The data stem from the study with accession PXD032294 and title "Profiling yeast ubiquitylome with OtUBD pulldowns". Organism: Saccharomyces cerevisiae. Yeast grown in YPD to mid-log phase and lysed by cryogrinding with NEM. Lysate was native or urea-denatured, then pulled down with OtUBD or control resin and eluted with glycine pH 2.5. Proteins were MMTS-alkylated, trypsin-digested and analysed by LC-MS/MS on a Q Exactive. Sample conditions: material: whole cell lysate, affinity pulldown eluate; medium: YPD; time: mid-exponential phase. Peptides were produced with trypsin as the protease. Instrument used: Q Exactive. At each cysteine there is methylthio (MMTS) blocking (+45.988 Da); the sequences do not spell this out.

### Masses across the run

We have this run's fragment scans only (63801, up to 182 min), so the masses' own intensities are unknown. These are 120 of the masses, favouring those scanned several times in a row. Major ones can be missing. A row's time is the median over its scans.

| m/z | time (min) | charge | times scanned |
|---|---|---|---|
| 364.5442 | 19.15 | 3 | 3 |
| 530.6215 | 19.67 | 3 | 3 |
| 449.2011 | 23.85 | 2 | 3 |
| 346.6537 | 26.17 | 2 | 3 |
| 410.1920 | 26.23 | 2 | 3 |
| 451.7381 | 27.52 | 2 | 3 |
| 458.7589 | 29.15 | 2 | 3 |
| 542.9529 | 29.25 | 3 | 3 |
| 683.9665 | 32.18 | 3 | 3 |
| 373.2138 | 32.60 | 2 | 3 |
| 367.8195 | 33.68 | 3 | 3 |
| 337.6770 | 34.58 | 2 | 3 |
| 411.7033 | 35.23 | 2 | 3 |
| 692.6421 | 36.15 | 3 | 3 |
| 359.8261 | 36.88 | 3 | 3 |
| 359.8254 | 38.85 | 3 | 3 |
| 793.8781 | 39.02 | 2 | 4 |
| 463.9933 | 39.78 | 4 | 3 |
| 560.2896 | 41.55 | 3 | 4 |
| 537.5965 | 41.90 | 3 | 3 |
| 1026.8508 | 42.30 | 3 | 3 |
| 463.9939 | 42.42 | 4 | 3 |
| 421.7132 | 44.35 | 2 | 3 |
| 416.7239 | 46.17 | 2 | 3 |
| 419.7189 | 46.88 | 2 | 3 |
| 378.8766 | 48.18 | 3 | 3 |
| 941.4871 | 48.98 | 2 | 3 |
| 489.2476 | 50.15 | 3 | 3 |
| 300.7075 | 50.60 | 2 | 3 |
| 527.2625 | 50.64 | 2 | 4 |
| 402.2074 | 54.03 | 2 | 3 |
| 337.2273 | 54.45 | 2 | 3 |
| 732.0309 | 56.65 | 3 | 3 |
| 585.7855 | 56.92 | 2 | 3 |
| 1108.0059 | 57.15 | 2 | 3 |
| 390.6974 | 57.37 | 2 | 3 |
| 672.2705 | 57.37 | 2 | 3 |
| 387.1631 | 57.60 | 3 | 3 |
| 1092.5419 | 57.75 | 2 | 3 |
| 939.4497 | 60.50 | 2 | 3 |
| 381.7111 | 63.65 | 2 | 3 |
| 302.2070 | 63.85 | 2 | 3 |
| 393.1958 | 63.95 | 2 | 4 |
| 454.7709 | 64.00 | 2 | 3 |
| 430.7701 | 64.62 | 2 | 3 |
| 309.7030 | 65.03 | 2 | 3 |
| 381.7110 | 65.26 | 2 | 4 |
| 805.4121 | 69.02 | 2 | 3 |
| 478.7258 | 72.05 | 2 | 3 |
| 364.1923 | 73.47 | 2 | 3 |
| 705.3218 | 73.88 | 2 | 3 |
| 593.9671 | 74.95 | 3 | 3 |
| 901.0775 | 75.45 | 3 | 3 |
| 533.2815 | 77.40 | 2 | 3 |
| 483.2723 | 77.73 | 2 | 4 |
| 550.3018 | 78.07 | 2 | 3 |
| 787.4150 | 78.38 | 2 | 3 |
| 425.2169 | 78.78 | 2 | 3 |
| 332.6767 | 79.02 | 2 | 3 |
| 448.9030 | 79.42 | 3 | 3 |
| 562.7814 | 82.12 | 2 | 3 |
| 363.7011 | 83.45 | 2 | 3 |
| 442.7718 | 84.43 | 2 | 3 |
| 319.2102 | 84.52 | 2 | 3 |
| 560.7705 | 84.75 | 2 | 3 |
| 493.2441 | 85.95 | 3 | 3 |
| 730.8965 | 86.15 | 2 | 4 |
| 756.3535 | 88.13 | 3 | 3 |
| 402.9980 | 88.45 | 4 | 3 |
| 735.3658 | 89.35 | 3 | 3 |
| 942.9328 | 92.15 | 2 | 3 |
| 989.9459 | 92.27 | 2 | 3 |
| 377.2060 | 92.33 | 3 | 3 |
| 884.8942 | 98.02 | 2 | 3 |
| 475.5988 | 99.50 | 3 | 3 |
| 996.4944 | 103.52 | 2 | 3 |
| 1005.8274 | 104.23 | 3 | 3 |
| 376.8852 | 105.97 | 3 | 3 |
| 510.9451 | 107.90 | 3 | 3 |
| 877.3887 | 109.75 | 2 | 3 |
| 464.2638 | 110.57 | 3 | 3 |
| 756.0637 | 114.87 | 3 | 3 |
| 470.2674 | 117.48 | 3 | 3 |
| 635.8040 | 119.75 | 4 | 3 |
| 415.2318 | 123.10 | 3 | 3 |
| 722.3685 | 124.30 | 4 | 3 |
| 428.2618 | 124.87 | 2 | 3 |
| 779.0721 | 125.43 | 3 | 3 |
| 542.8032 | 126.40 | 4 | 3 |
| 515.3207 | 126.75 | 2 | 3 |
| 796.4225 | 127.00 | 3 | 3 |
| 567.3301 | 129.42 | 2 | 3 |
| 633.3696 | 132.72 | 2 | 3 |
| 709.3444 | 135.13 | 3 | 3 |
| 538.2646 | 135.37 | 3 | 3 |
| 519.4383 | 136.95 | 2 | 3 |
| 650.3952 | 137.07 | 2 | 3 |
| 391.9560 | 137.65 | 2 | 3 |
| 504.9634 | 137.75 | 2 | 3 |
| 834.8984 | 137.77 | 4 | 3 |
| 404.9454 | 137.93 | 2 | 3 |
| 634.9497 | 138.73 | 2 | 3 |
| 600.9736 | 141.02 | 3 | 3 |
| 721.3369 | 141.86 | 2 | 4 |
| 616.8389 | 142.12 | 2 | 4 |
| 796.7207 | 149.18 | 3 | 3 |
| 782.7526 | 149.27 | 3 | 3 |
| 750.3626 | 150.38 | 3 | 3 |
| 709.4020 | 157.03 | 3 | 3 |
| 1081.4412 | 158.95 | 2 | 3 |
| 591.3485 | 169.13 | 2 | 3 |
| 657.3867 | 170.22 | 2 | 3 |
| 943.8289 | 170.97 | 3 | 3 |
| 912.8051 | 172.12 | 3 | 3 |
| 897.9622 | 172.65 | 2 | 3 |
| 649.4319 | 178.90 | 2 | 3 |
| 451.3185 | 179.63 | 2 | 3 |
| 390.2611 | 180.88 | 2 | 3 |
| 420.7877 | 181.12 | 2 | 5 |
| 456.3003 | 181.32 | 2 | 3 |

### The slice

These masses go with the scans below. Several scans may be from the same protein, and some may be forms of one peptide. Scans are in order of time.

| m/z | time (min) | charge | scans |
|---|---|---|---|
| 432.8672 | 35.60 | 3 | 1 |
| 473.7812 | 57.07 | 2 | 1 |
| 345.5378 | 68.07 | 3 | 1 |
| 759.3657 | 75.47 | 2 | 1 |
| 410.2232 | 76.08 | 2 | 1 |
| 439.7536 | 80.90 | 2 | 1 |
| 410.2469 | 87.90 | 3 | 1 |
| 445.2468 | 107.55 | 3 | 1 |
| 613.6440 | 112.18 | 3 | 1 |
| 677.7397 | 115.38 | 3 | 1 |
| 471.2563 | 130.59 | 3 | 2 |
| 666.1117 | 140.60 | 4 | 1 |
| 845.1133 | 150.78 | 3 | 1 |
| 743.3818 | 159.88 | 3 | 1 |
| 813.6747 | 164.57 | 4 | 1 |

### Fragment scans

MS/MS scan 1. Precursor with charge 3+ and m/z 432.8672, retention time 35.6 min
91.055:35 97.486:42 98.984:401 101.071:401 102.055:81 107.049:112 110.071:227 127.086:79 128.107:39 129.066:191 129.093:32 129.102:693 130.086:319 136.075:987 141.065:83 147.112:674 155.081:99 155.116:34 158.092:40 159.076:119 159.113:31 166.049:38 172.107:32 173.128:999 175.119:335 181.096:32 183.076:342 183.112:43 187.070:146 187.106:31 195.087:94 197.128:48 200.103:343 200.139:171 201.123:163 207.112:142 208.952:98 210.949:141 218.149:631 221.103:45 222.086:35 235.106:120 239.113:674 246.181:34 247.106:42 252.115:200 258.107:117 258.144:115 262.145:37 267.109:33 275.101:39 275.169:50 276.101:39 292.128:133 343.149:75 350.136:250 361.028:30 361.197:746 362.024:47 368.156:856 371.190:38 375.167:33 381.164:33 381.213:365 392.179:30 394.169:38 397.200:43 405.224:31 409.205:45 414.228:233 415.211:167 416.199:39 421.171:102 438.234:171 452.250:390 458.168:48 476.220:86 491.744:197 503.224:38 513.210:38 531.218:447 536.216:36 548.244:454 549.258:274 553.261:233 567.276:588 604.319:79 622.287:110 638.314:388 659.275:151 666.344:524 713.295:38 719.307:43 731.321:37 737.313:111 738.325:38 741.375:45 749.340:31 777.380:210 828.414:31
Interpretation: THEYQADAYAK
How sure: secure
Ion assignments: {"147.11": "y1", "218.15": "y2", "381.21": "y3", "452.25": "y4", "567.28": "y5", "638.31": "y6", "239.11": "b2", "368.16": "b3", "531.22": "b4", "659.28": "b5", "129.10": "y1-H2O", "130.09": "y1-NH3", "200.14": "y2-H2O", "201.12": "y2-NH3", "749.34": "y7-NH3", "221.10": "b2-H2O", "513.21": "b4-H2O", "503.22": "a4", "258.11": "int. ADA", "350.14": "int. DAY", "421.17": "int. EYQ", "101.07": "imm Q", "102.06": "imm E", "110.07": "imm H", "136.08": "imm Y"}

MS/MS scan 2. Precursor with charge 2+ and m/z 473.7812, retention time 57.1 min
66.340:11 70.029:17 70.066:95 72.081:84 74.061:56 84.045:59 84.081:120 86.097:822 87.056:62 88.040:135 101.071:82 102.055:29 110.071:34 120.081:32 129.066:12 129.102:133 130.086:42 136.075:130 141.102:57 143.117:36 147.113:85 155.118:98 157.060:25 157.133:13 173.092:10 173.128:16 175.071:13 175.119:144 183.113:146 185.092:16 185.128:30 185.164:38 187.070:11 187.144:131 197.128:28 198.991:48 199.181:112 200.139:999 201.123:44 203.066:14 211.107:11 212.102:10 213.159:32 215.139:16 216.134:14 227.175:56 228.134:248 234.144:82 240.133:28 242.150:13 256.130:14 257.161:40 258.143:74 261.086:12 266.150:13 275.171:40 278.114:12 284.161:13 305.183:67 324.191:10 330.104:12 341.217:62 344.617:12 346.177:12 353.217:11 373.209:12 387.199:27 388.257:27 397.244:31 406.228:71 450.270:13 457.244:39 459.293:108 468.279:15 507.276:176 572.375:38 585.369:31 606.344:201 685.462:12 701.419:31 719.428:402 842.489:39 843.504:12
Interpretation: NILVTTASK
How sure: secure
Ion assignments: {"147.11": "y1", "234.14": "y2", "305.18": "y3", "406.23": "y4", "507.28": "y5", "606.34": "y6", "719.43": "y7", "228.13": "b2", "341.22": "b3", "129.10": "y1-H2O", "130.09": "y1-NH3", "216.13": "y2-H2O", "701.42": "y7-H2O", "211.11": "b2-NH3", "324.19": "b3-NH3", "87.06": "a1", "200.14": "a2", "173.09": "int. TA", "173.13": "int. VT-CO", "183.11": "int. VT-H2O", "185.16": "int. LV-CO", "199.18": "int. IL-CO", "201.12": "int. VT", "213.16": "int. LV", "227.18": "int. IL", "373.21": "int. VTTA", "72.08": "imm V", "74.06": "imm T", "84.08": "imm K-NH3", "86.10": "imm L/I"}

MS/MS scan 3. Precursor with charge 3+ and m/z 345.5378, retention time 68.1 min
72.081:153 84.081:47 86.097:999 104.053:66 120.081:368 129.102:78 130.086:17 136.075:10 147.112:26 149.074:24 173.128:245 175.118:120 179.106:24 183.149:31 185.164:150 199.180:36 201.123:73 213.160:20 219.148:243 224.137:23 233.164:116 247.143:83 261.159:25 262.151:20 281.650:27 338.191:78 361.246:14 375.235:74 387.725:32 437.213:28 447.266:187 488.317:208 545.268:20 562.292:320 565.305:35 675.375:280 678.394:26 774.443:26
Interpretation: IFVIDGSKR
How sure: secure
Ion assignments: {"175.12": "y1", "447.27": "y4", "224.14": "y4^2+", "562.29": "y5", "281.65": "y5^2+", "675.38": "y6", "338.19": "y6^2+", "774.44": "y7", "387.73": "y7^2+", "261.16": "b2", "545.27": "y5-NH3", "233.16": "a2", "185.16": "int. VI-CO", "213.16": "int. VI", "219.15": "int. FV-CO", "247.14": "int. FV", "72.08": "imm V", "84.08": "imm K-NH3", "86.10": "imm L/I", "120.08": "imm F"}

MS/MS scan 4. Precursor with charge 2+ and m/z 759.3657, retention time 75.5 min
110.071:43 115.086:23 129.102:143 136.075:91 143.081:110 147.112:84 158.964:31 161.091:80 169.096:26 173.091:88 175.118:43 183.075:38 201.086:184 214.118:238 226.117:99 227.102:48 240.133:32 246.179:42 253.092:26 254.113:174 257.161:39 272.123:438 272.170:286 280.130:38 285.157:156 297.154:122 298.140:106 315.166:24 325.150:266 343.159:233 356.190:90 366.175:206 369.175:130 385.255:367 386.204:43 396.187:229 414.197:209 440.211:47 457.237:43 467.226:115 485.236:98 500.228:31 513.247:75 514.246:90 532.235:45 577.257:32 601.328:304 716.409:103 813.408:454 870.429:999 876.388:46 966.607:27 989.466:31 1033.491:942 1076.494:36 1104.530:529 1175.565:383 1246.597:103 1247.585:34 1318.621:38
Interpretation: EAAAAAYGPDTDIPR
How sure: secure
Ion assignments: {"175.12": "y1", "272.17": "y2", "385.26": "y3", "601.33": "y5", "813.41": "y7", "870.43": "y8", "1033.49": "y9", "1104.53": "y10", "1175.57": "y11", "1246.60": "y12", "201.09": "b2", "272.12": "b3", "343.16": "b4", "414.20": "b5", "485.24": "b6", "183.08": "b2-H2O", "254.11": "b3-H2O", "325.15": "b4-H2O", "396.19": "b5-H2O", "467.23": "b6-H2O", "173.09": "a2", "315.17": "a4", "386.20": "a5", "457.24": "a6", "115.09": "int. AA-CO", "143.08": "int. AA", "214.12": "int. AAA", "285.16": "int. AAAA", "136.08": "imm Y"}

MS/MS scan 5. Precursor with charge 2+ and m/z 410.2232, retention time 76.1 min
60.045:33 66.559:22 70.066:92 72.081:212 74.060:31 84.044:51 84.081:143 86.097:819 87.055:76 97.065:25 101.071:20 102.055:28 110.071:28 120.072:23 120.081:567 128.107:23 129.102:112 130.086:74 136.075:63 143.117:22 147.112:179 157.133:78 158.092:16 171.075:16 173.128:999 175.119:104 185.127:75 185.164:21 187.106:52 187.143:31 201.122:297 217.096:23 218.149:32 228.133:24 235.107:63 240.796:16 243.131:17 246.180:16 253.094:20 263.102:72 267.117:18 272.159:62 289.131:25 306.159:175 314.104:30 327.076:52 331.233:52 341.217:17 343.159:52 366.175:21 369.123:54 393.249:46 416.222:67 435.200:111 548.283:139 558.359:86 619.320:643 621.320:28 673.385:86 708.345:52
Interpretation: SLALEMR
How sure: secure
Ion assignments: {"175.12": "y1", "306.16": "y2", "435.20": "y3", "548.28": "y4", "619.32": "y5", "201.12": "b2", "272.16": "b3", "158.09": "y1-NH3", "289.13": "y2-NH3", "60.05": "a1", "173.13": "a2", "157.13": "int. LA-CO", "185.13": "int. LA", "243.13": "int. LE", "84.04": "imm E-H2O", "86.10": "imm L/I", "102.06": "imm E"}

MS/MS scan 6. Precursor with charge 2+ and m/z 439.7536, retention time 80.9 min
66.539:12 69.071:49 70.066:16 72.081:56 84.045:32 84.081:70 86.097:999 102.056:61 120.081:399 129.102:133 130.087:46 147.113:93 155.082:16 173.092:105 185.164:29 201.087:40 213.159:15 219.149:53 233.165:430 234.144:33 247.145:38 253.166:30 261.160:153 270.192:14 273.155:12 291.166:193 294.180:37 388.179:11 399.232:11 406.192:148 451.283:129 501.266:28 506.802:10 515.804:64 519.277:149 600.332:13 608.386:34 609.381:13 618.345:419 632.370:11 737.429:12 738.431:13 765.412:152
Compared with scan 3, this peptide measures about 156.10 Da lighter. Shared peaks include that scan's b2. Shifted by that mass: scan 3's y4 to 291.17 (y3 here), y5 to 406.19 (y4 here), y6 to 519.28 (y5 here), y7 to 618.35 (y6 here).
Interpretation: IFVIDGSK
How sure: secure
Ion assignments: {"147.11": "y1", "234.14": "y2", "291.17": "y3", "406.19": "y4", "519.28": "y5", "618.35": "y6", "765.41": "y7", "261.16": "b2", "129.10": "y1-H2O", "130.09": "y1-NH3", "273.16": "y3-H2O", "388.18": "y4-H2O", "501.27": "y5-H2O", "600.33": "y6-H2O", "233.17": "a2", "185.16": "int. VI-CO", "213.16": "int. VI", "219.15": "int. FV-CO", "247.15": "int. FV", "72.08": "imm V", "84.08": "imm K-NH3", "86.10": "imm L/I", "120.08": "imm F"}

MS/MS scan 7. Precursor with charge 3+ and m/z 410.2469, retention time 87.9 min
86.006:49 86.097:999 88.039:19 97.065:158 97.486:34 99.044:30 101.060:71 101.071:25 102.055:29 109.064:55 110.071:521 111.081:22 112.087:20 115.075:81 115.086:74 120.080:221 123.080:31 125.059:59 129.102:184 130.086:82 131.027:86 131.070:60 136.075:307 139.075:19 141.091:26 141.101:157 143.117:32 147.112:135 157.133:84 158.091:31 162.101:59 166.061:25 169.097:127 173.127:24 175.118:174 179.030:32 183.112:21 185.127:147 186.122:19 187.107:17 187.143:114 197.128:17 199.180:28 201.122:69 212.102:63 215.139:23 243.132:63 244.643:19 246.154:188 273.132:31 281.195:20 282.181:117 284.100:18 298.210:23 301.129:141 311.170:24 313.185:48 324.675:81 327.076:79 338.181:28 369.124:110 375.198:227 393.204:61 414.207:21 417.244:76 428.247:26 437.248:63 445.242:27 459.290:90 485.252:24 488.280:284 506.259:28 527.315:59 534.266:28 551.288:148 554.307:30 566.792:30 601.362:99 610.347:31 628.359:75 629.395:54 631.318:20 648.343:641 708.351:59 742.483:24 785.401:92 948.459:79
Interpretation: GKLEVTIIEAR
How sure: secure
Ion assignments: {"175.12": "y1", "246.15": "y2", "375.20": "y3", "488.28": "y4", "244.64": "y4^2+", "601.36": "y5", "186.12": "b2", "428.25": "b4", "527.32": "b5", "628.36": "b6", "158.09": "y1-NH3", "169.10": "b2-NH3", "281.20": "b3-H2O", "282.18": "b3-NH3", "141.10": "b3-H2O^2+", "610.35": "b6-H2O", "86.10": "imm L/I", "102.06": "imm E", "112.09": "imm R-NH3"}

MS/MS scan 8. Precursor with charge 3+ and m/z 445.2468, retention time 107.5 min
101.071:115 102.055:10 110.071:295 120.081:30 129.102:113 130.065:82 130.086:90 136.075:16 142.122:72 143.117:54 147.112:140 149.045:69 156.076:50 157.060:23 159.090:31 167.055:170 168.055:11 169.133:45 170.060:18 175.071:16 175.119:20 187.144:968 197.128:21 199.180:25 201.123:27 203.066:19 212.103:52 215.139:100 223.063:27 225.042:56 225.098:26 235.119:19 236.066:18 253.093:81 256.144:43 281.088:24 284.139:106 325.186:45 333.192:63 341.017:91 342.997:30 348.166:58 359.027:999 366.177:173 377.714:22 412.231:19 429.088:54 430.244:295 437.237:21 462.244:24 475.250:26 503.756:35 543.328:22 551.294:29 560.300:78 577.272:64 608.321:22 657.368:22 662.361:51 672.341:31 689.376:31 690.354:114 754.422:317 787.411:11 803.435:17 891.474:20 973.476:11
Interpretation: TILDHPNIPWK
How sure: secure
Ion assignments: {"147.11": "y1", "333.19": "y2", "430.24": "y3", "543.33": "y4", "657.37": "y5", "754.42": "y6", "377.71": "y6^2+", "891.47": "y7", "503.76": "y8^2+", "560.30": "y9^2+", "215.14": "b2", "129.10": "y1-H2O", "130.09": "y1-NH3", "412.23": "y3-H2O", "551.29": "y9-H2O^2+", "608.32": "y10-NH3^2+", "197.13": "b2-H2O", "187.14": "a2", "212.10": "int. PN", "225.10": "int. DH-CO", "235.12": "int. HP", "253.09": "int. DH", "256.14": "int. PW-CO", "284.14": "int. PW", "325.19": "int. PNI", "366.18": "int. LDH", "462.24": "int. HPNI", "110.07": "imm H", "159.09": "imm W"}

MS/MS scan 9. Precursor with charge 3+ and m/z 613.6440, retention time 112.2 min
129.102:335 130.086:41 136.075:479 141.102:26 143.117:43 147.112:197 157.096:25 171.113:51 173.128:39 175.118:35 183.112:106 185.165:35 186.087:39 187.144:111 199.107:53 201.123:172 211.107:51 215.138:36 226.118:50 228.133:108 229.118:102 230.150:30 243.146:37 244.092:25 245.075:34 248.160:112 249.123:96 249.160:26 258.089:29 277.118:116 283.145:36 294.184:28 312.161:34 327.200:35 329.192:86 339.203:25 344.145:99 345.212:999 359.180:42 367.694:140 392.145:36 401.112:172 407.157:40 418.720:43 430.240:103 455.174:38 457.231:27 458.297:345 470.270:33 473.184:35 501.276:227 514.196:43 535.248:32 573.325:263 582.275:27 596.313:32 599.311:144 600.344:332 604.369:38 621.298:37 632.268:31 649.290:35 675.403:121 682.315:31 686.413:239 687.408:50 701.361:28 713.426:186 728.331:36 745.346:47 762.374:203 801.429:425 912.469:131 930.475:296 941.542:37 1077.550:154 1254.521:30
Interpretation: LNKNEYFEDLDLPTK
How sure: secure
Ion assignments: {"147.11": "y1", "248.16": "y2", "345.21": "y3", "458.30": "y4", "573.33": "y5", "686.41": "y6", "801.43": "y7", "930.48": "y8", "1077.55": "y9", "228.13": "b2", "470.27": "b4", "599.31": "b5", "762.37": "b6", "129.10": "y1-H2O", "130.09": "y1-NH3", "230.15": "y2-H2O", "327.20": "y3-H2O", "912.47": "y8-H2O", "457.23": "y8-NH3^2+", "211.11": "b2-NH3", "339.20": "b3-NH3", "745.35": "b6-NH3", "682.32": "b11-H2O^2+", "171.11": "int. PT-CO", "199.11": "int. PT", "201.12": "int. DL-CO", "229.12": "int. DL", "243.15": "int. NK", "244.09": "int. NE", "245.08": "int. ED", "249.12": "int. FE-CO", "277.12": "int. FE", "344.15": "int. DLD", "392.15": "int. FED", "407.16": "int. NEY", "473.18": "int. EDLD", "535.25": "int. KNEY", "136.08": "imm Y"}

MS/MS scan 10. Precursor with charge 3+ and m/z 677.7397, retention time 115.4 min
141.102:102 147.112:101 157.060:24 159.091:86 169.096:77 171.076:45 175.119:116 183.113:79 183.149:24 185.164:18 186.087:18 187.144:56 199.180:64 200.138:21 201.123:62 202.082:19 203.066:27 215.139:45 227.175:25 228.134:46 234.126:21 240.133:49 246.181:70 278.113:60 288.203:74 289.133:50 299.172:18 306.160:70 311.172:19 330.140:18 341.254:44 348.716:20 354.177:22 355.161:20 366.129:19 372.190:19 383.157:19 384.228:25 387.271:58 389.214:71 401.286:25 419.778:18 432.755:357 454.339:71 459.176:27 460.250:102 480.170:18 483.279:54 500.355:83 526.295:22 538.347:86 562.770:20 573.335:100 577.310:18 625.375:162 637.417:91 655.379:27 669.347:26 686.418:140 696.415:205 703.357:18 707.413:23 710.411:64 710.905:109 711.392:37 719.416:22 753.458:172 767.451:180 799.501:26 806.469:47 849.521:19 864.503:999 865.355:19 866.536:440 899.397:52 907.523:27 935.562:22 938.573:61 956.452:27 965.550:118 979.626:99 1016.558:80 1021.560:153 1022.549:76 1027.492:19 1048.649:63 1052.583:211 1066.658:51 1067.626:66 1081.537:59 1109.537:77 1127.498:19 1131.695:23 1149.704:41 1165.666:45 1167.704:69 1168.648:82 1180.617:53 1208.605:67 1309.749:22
Interpretation: KLVIGQGGLLSTPAASHIIR
How sure: secure
Ion assignments: {"175.12": "y1", "288.20": "y2", "401.29": "y3", "538.35": "y4", "625.38": "y5", "696.42": "y6", "767.45": "y7", "384.23": "y7^2+", "864.50": "y8", "432.76": "y8^2+", "965.55": "y9", "483.28": "y9^2+", "1052.58": "y10", "1165.67": "y11", "341.25": "b3", "454.34": "b4", "753.46": "b8", "866.54": "b9", "979.63": "b10", "1066.66": "b11", "1167.70": "b12", "849.52": "b9-NH3", "1048.65": "b11-H2O", "1149.70": "b12-H2O", "141.10": "int. PA-CO", "169.10": "int. PA", "183.11": "int. LS-H2O", "186.09": "int. GQ", "199.18": "int. LL-CO", "201.12": "int. LS", "227.18": "int. LL", "228.13": "int. GGL", "240.13": "int. PAA", "299.17": "int. IGQ", "577.31": "int. PAASHI"}

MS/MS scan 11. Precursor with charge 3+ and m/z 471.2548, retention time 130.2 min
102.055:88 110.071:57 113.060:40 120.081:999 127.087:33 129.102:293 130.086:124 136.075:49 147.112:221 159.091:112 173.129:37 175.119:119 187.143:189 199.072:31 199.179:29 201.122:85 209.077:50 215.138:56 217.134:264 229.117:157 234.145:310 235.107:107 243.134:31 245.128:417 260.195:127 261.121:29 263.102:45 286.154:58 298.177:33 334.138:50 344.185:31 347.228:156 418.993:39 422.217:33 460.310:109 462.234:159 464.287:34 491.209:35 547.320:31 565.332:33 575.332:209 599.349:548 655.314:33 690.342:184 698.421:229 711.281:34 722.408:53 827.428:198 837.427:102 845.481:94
Interpretation: KFGEIDFDIISK
How sure: secure
Ion assignments: {"147.11": "y1", "234.15": "y2", "347.23": "y3", "460.31": "y4", "575.33": "y5", "722.41": "y6", "462.23": "b4", "690.34": "b6", "129.10": "y1-H2O", "130.09": "y1-NH3", "334.14": "int. FGE", "491.21": "int. IDFD", "102.06": "imm E", "120.08": "imm F"}

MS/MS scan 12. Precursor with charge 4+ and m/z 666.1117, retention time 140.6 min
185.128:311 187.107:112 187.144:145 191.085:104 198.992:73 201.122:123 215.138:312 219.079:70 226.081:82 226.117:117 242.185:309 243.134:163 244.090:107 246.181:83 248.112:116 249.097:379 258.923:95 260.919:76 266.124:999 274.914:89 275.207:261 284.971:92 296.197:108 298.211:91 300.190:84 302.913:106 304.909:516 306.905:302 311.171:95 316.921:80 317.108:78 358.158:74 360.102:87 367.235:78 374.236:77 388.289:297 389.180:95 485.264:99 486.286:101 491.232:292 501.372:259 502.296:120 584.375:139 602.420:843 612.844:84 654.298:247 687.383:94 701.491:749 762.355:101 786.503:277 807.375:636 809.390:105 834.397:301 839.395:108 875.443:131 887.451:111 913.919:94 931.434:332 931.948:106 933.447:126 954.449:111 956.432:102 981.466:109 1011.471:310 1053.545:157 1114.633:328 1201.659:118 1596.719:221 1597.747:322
Interpretation: HQPQYVGLSHILEDEDVVTILKK
How sure: secure
Ion assignments: {"275.21": "y2", "388.29": "y3", "501.37": "y4", "602.42": "y5", "701.49": "y6", "266.12": "b2", "491.23": "b4", "654.30": "b5", "809.39": "b14^2+", "931.43": "b16^2+", "248.11": "b2-H2O", "249.10": "b2-NH3", "300.19": "int. VVT", "358.16": "int. LED", "360.10": "int. DED", "389.18": "int. PQY"}

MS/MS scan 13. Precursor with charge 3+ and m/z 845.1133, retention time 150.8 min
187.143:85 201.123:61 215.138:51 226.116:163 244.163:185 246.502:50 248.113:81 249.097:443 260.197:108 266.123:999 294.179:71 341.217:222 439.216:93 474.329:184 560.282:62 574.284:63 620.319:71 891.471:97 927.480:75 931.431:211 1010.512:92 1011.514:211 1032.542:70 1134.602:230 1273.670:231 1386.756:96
Against scan 12, this peptide measures about 128.10 Da lighter. The peaks in common include that scan's b2 and b16^2+. Shifted by that mass: scan 12's y3 to 260.20 (y2 here), y5 to 474.33 (y4 here).
Interpretation: HQPQYVGLSHILEDEDVVTILK
How sure: probable
Ion assignments: {"260.20": "y2", "187.14": "y3^2+", "474.33": "y4", "1273.67": "y11", "1386.76": "y12", "1134.60": "y20^2+", "266.12": "b2", "1010.51": "b9", "574.28": "b10^2+", "931.43": "b16^2+", "248.11": "b2-H2O", "249.10": "b2-NH3", "201.12": "int. LS", "215.14": "int. TI", "226.12": "int. QP"}

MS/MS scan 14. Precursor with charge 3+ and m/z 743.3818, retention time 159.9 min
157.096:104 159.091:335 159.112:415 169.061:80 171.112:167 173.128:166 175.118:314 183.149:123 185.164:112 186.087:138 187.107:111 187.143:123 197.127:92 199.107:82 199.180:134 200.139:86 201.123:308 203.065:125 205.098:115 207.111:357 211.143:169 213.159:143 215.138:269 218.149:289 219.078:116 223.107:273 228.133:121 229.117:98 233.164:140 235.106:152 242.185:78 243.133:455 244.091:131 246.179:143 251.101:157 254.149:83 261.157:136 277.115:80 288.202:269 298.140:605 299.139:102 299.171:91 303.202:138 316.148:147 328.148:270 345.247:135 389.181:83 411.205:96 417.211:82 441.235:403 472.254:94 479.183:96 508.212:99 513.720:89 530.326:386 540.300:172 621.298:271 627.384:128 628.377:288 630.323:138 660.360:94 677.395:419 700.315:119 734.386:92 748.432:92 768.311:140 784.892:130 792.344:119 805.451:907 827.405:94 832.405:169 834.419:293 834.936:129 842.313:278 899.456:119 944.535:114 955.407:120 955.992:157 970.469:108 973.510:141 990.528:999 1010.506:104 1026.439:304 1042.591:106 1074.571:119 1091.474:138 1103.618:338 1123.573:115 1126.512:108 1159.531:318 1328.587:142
Interpretation: YASDFEEIAVLGQGAFGQVVK
How sure: secure
Ion assignments: {"246.18": "y2", "345.25": "y3", "173.13": "y3^2+", "530.33": "y5", "677.40": "y6", "748.43": "y7", "805.45": "y8", "990.53": "y10", "1103.62": "y11", "235.11": "b2", "842.31": "b7", "955.41": "b8", "1026.44": "b9", "660.36": "y6-NH3", "973.51": "y10-NH3", "207.11": "a2", "299.17": "int. LGQ"}

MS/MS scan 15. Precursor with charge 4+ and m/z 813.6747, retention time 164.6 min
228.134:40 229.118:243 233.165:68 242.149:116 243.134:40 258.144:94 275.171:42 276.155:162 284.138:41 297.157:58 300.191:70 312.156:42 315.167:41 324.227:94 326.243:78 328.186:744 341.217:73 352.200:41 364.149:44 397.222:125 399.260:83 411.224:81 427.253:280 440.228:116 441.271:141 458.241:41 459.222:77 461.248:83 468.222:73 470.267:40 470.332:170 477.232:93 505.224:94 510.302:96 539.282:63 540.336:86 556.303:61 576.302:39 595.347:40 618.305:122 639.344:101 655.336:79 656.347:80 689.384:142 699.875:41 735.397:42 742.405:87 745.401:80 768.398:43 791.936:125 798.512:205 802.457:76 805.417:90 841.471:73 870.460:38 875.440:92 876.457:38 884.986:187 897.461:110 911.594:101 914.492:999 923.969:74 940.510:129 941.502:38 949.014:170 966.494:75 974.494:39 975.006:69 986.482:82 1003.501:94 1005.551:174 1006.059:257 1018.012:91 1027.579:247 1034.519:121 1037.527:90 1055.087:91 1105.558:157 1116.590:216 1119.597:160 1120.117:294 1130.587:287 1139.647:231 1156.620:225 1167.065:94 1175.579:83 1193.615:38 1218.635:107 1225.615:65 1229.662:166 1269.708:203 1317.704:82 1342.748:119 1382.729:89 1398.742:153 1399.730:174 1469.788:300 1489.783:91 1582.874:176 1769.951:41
Interpretation: IVLFDTLVNSNSTDEITAVLAHEIGHWQK as its M+1 isotope
How sure: probable
Ion assignments: {"275.17": "y2", "461.25": "y3", "655.34": "y5", "897.46": "y7", "1034.52": "y8", "1105.56": "y9", "1218.64": "y10", "1317.70": "y11", "1489.78": "y13", "745.40": "y13^2+", "923.97": "y16^2+", "974.49": "y17^2+", "1018.01": "y18^2+", "1175.58": "y21^2+", "326.24": "b3", "689.38": "b6", "802.46": "b7", "258.14": "y2-NH3", "440.23": "y7-H2O^2+", "1167.07": "y21-NH3^2+"}

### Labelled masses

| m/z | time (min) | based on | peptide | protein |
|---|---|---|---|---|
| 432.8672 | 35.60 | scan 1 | THEYQADAYAK | STE24 |
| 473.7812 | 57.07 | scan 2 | NILVTTASK | SCH9 |
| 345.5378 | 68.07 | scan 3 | IFVIDGSKR | STE24 |
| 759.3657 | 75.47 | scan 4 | EAAAAAYGPDTDIPR | SCH9 |
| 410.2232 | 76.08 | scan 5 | SLALEMR | SHQ1 |
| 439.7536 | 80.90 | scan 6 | IFVIDGSK | STE24 |
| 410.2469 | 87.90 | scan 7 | GKLEVTIIEAR | SCH9 |
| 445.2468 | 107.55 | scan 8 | TILDHPNIPWK | STE24 |
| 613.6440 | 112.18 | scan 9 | LNKNEYFEDLDLPTK | SHQ1 |
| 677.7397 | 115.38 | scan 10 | KLVIGQGGLLSTPAASHIIR | PGM1 |
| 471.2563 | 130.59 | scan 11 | KFGEIDFDIISK | GCN2 |
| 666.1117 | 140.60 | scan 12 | HQPQYVGLSHILEDEDVVTILKK | RBG1 |
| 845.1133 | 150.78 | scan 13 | HQPQYVGLSHILEDEDVVTILK | RBG1 |
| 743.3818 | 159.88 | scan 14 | YASDFEEIAVLGQGAFGQVVK | GCN2 |
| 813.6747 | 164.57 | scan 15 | IVLFDTLVNSNSTDEITAVLAHEIGHWQK as its M+1 isotope | STE24 |

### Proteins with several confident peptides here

- Scans 1, 3, 6, 8 and 15: 5 peptides of CAAX prenyl protease 1 (STE24, P47154). These scans cover residues 6-16, 250-258, 276-304 and 388-398 of its 453 residues.
- Scans 2, 4 and 7: 3 peptides of Serine/threonine-protein kinase SCH9 (SCH9, P11792). These scans cover residues 168-193 and 462-470 of its 824 residues.
- Scans 5 and 9: 2 peptides of Protein SHQ1 (SHQ1, P40486). These scans cover residues 81-95 and 449-455 of its 507 residues.
- Scans 11 and 14: 2 peptides of eIF-2-alpha kinase GCN2 (GCN2, P15442). These scans cover residues 595-615 and 1133-1144 of its 1659 residues.
- Scans 12 and 13: 2 peptides of Ribosome-interacting GTPase 1 (RBG1, P39729). These scans cover residues 347-369 of its 369 residues.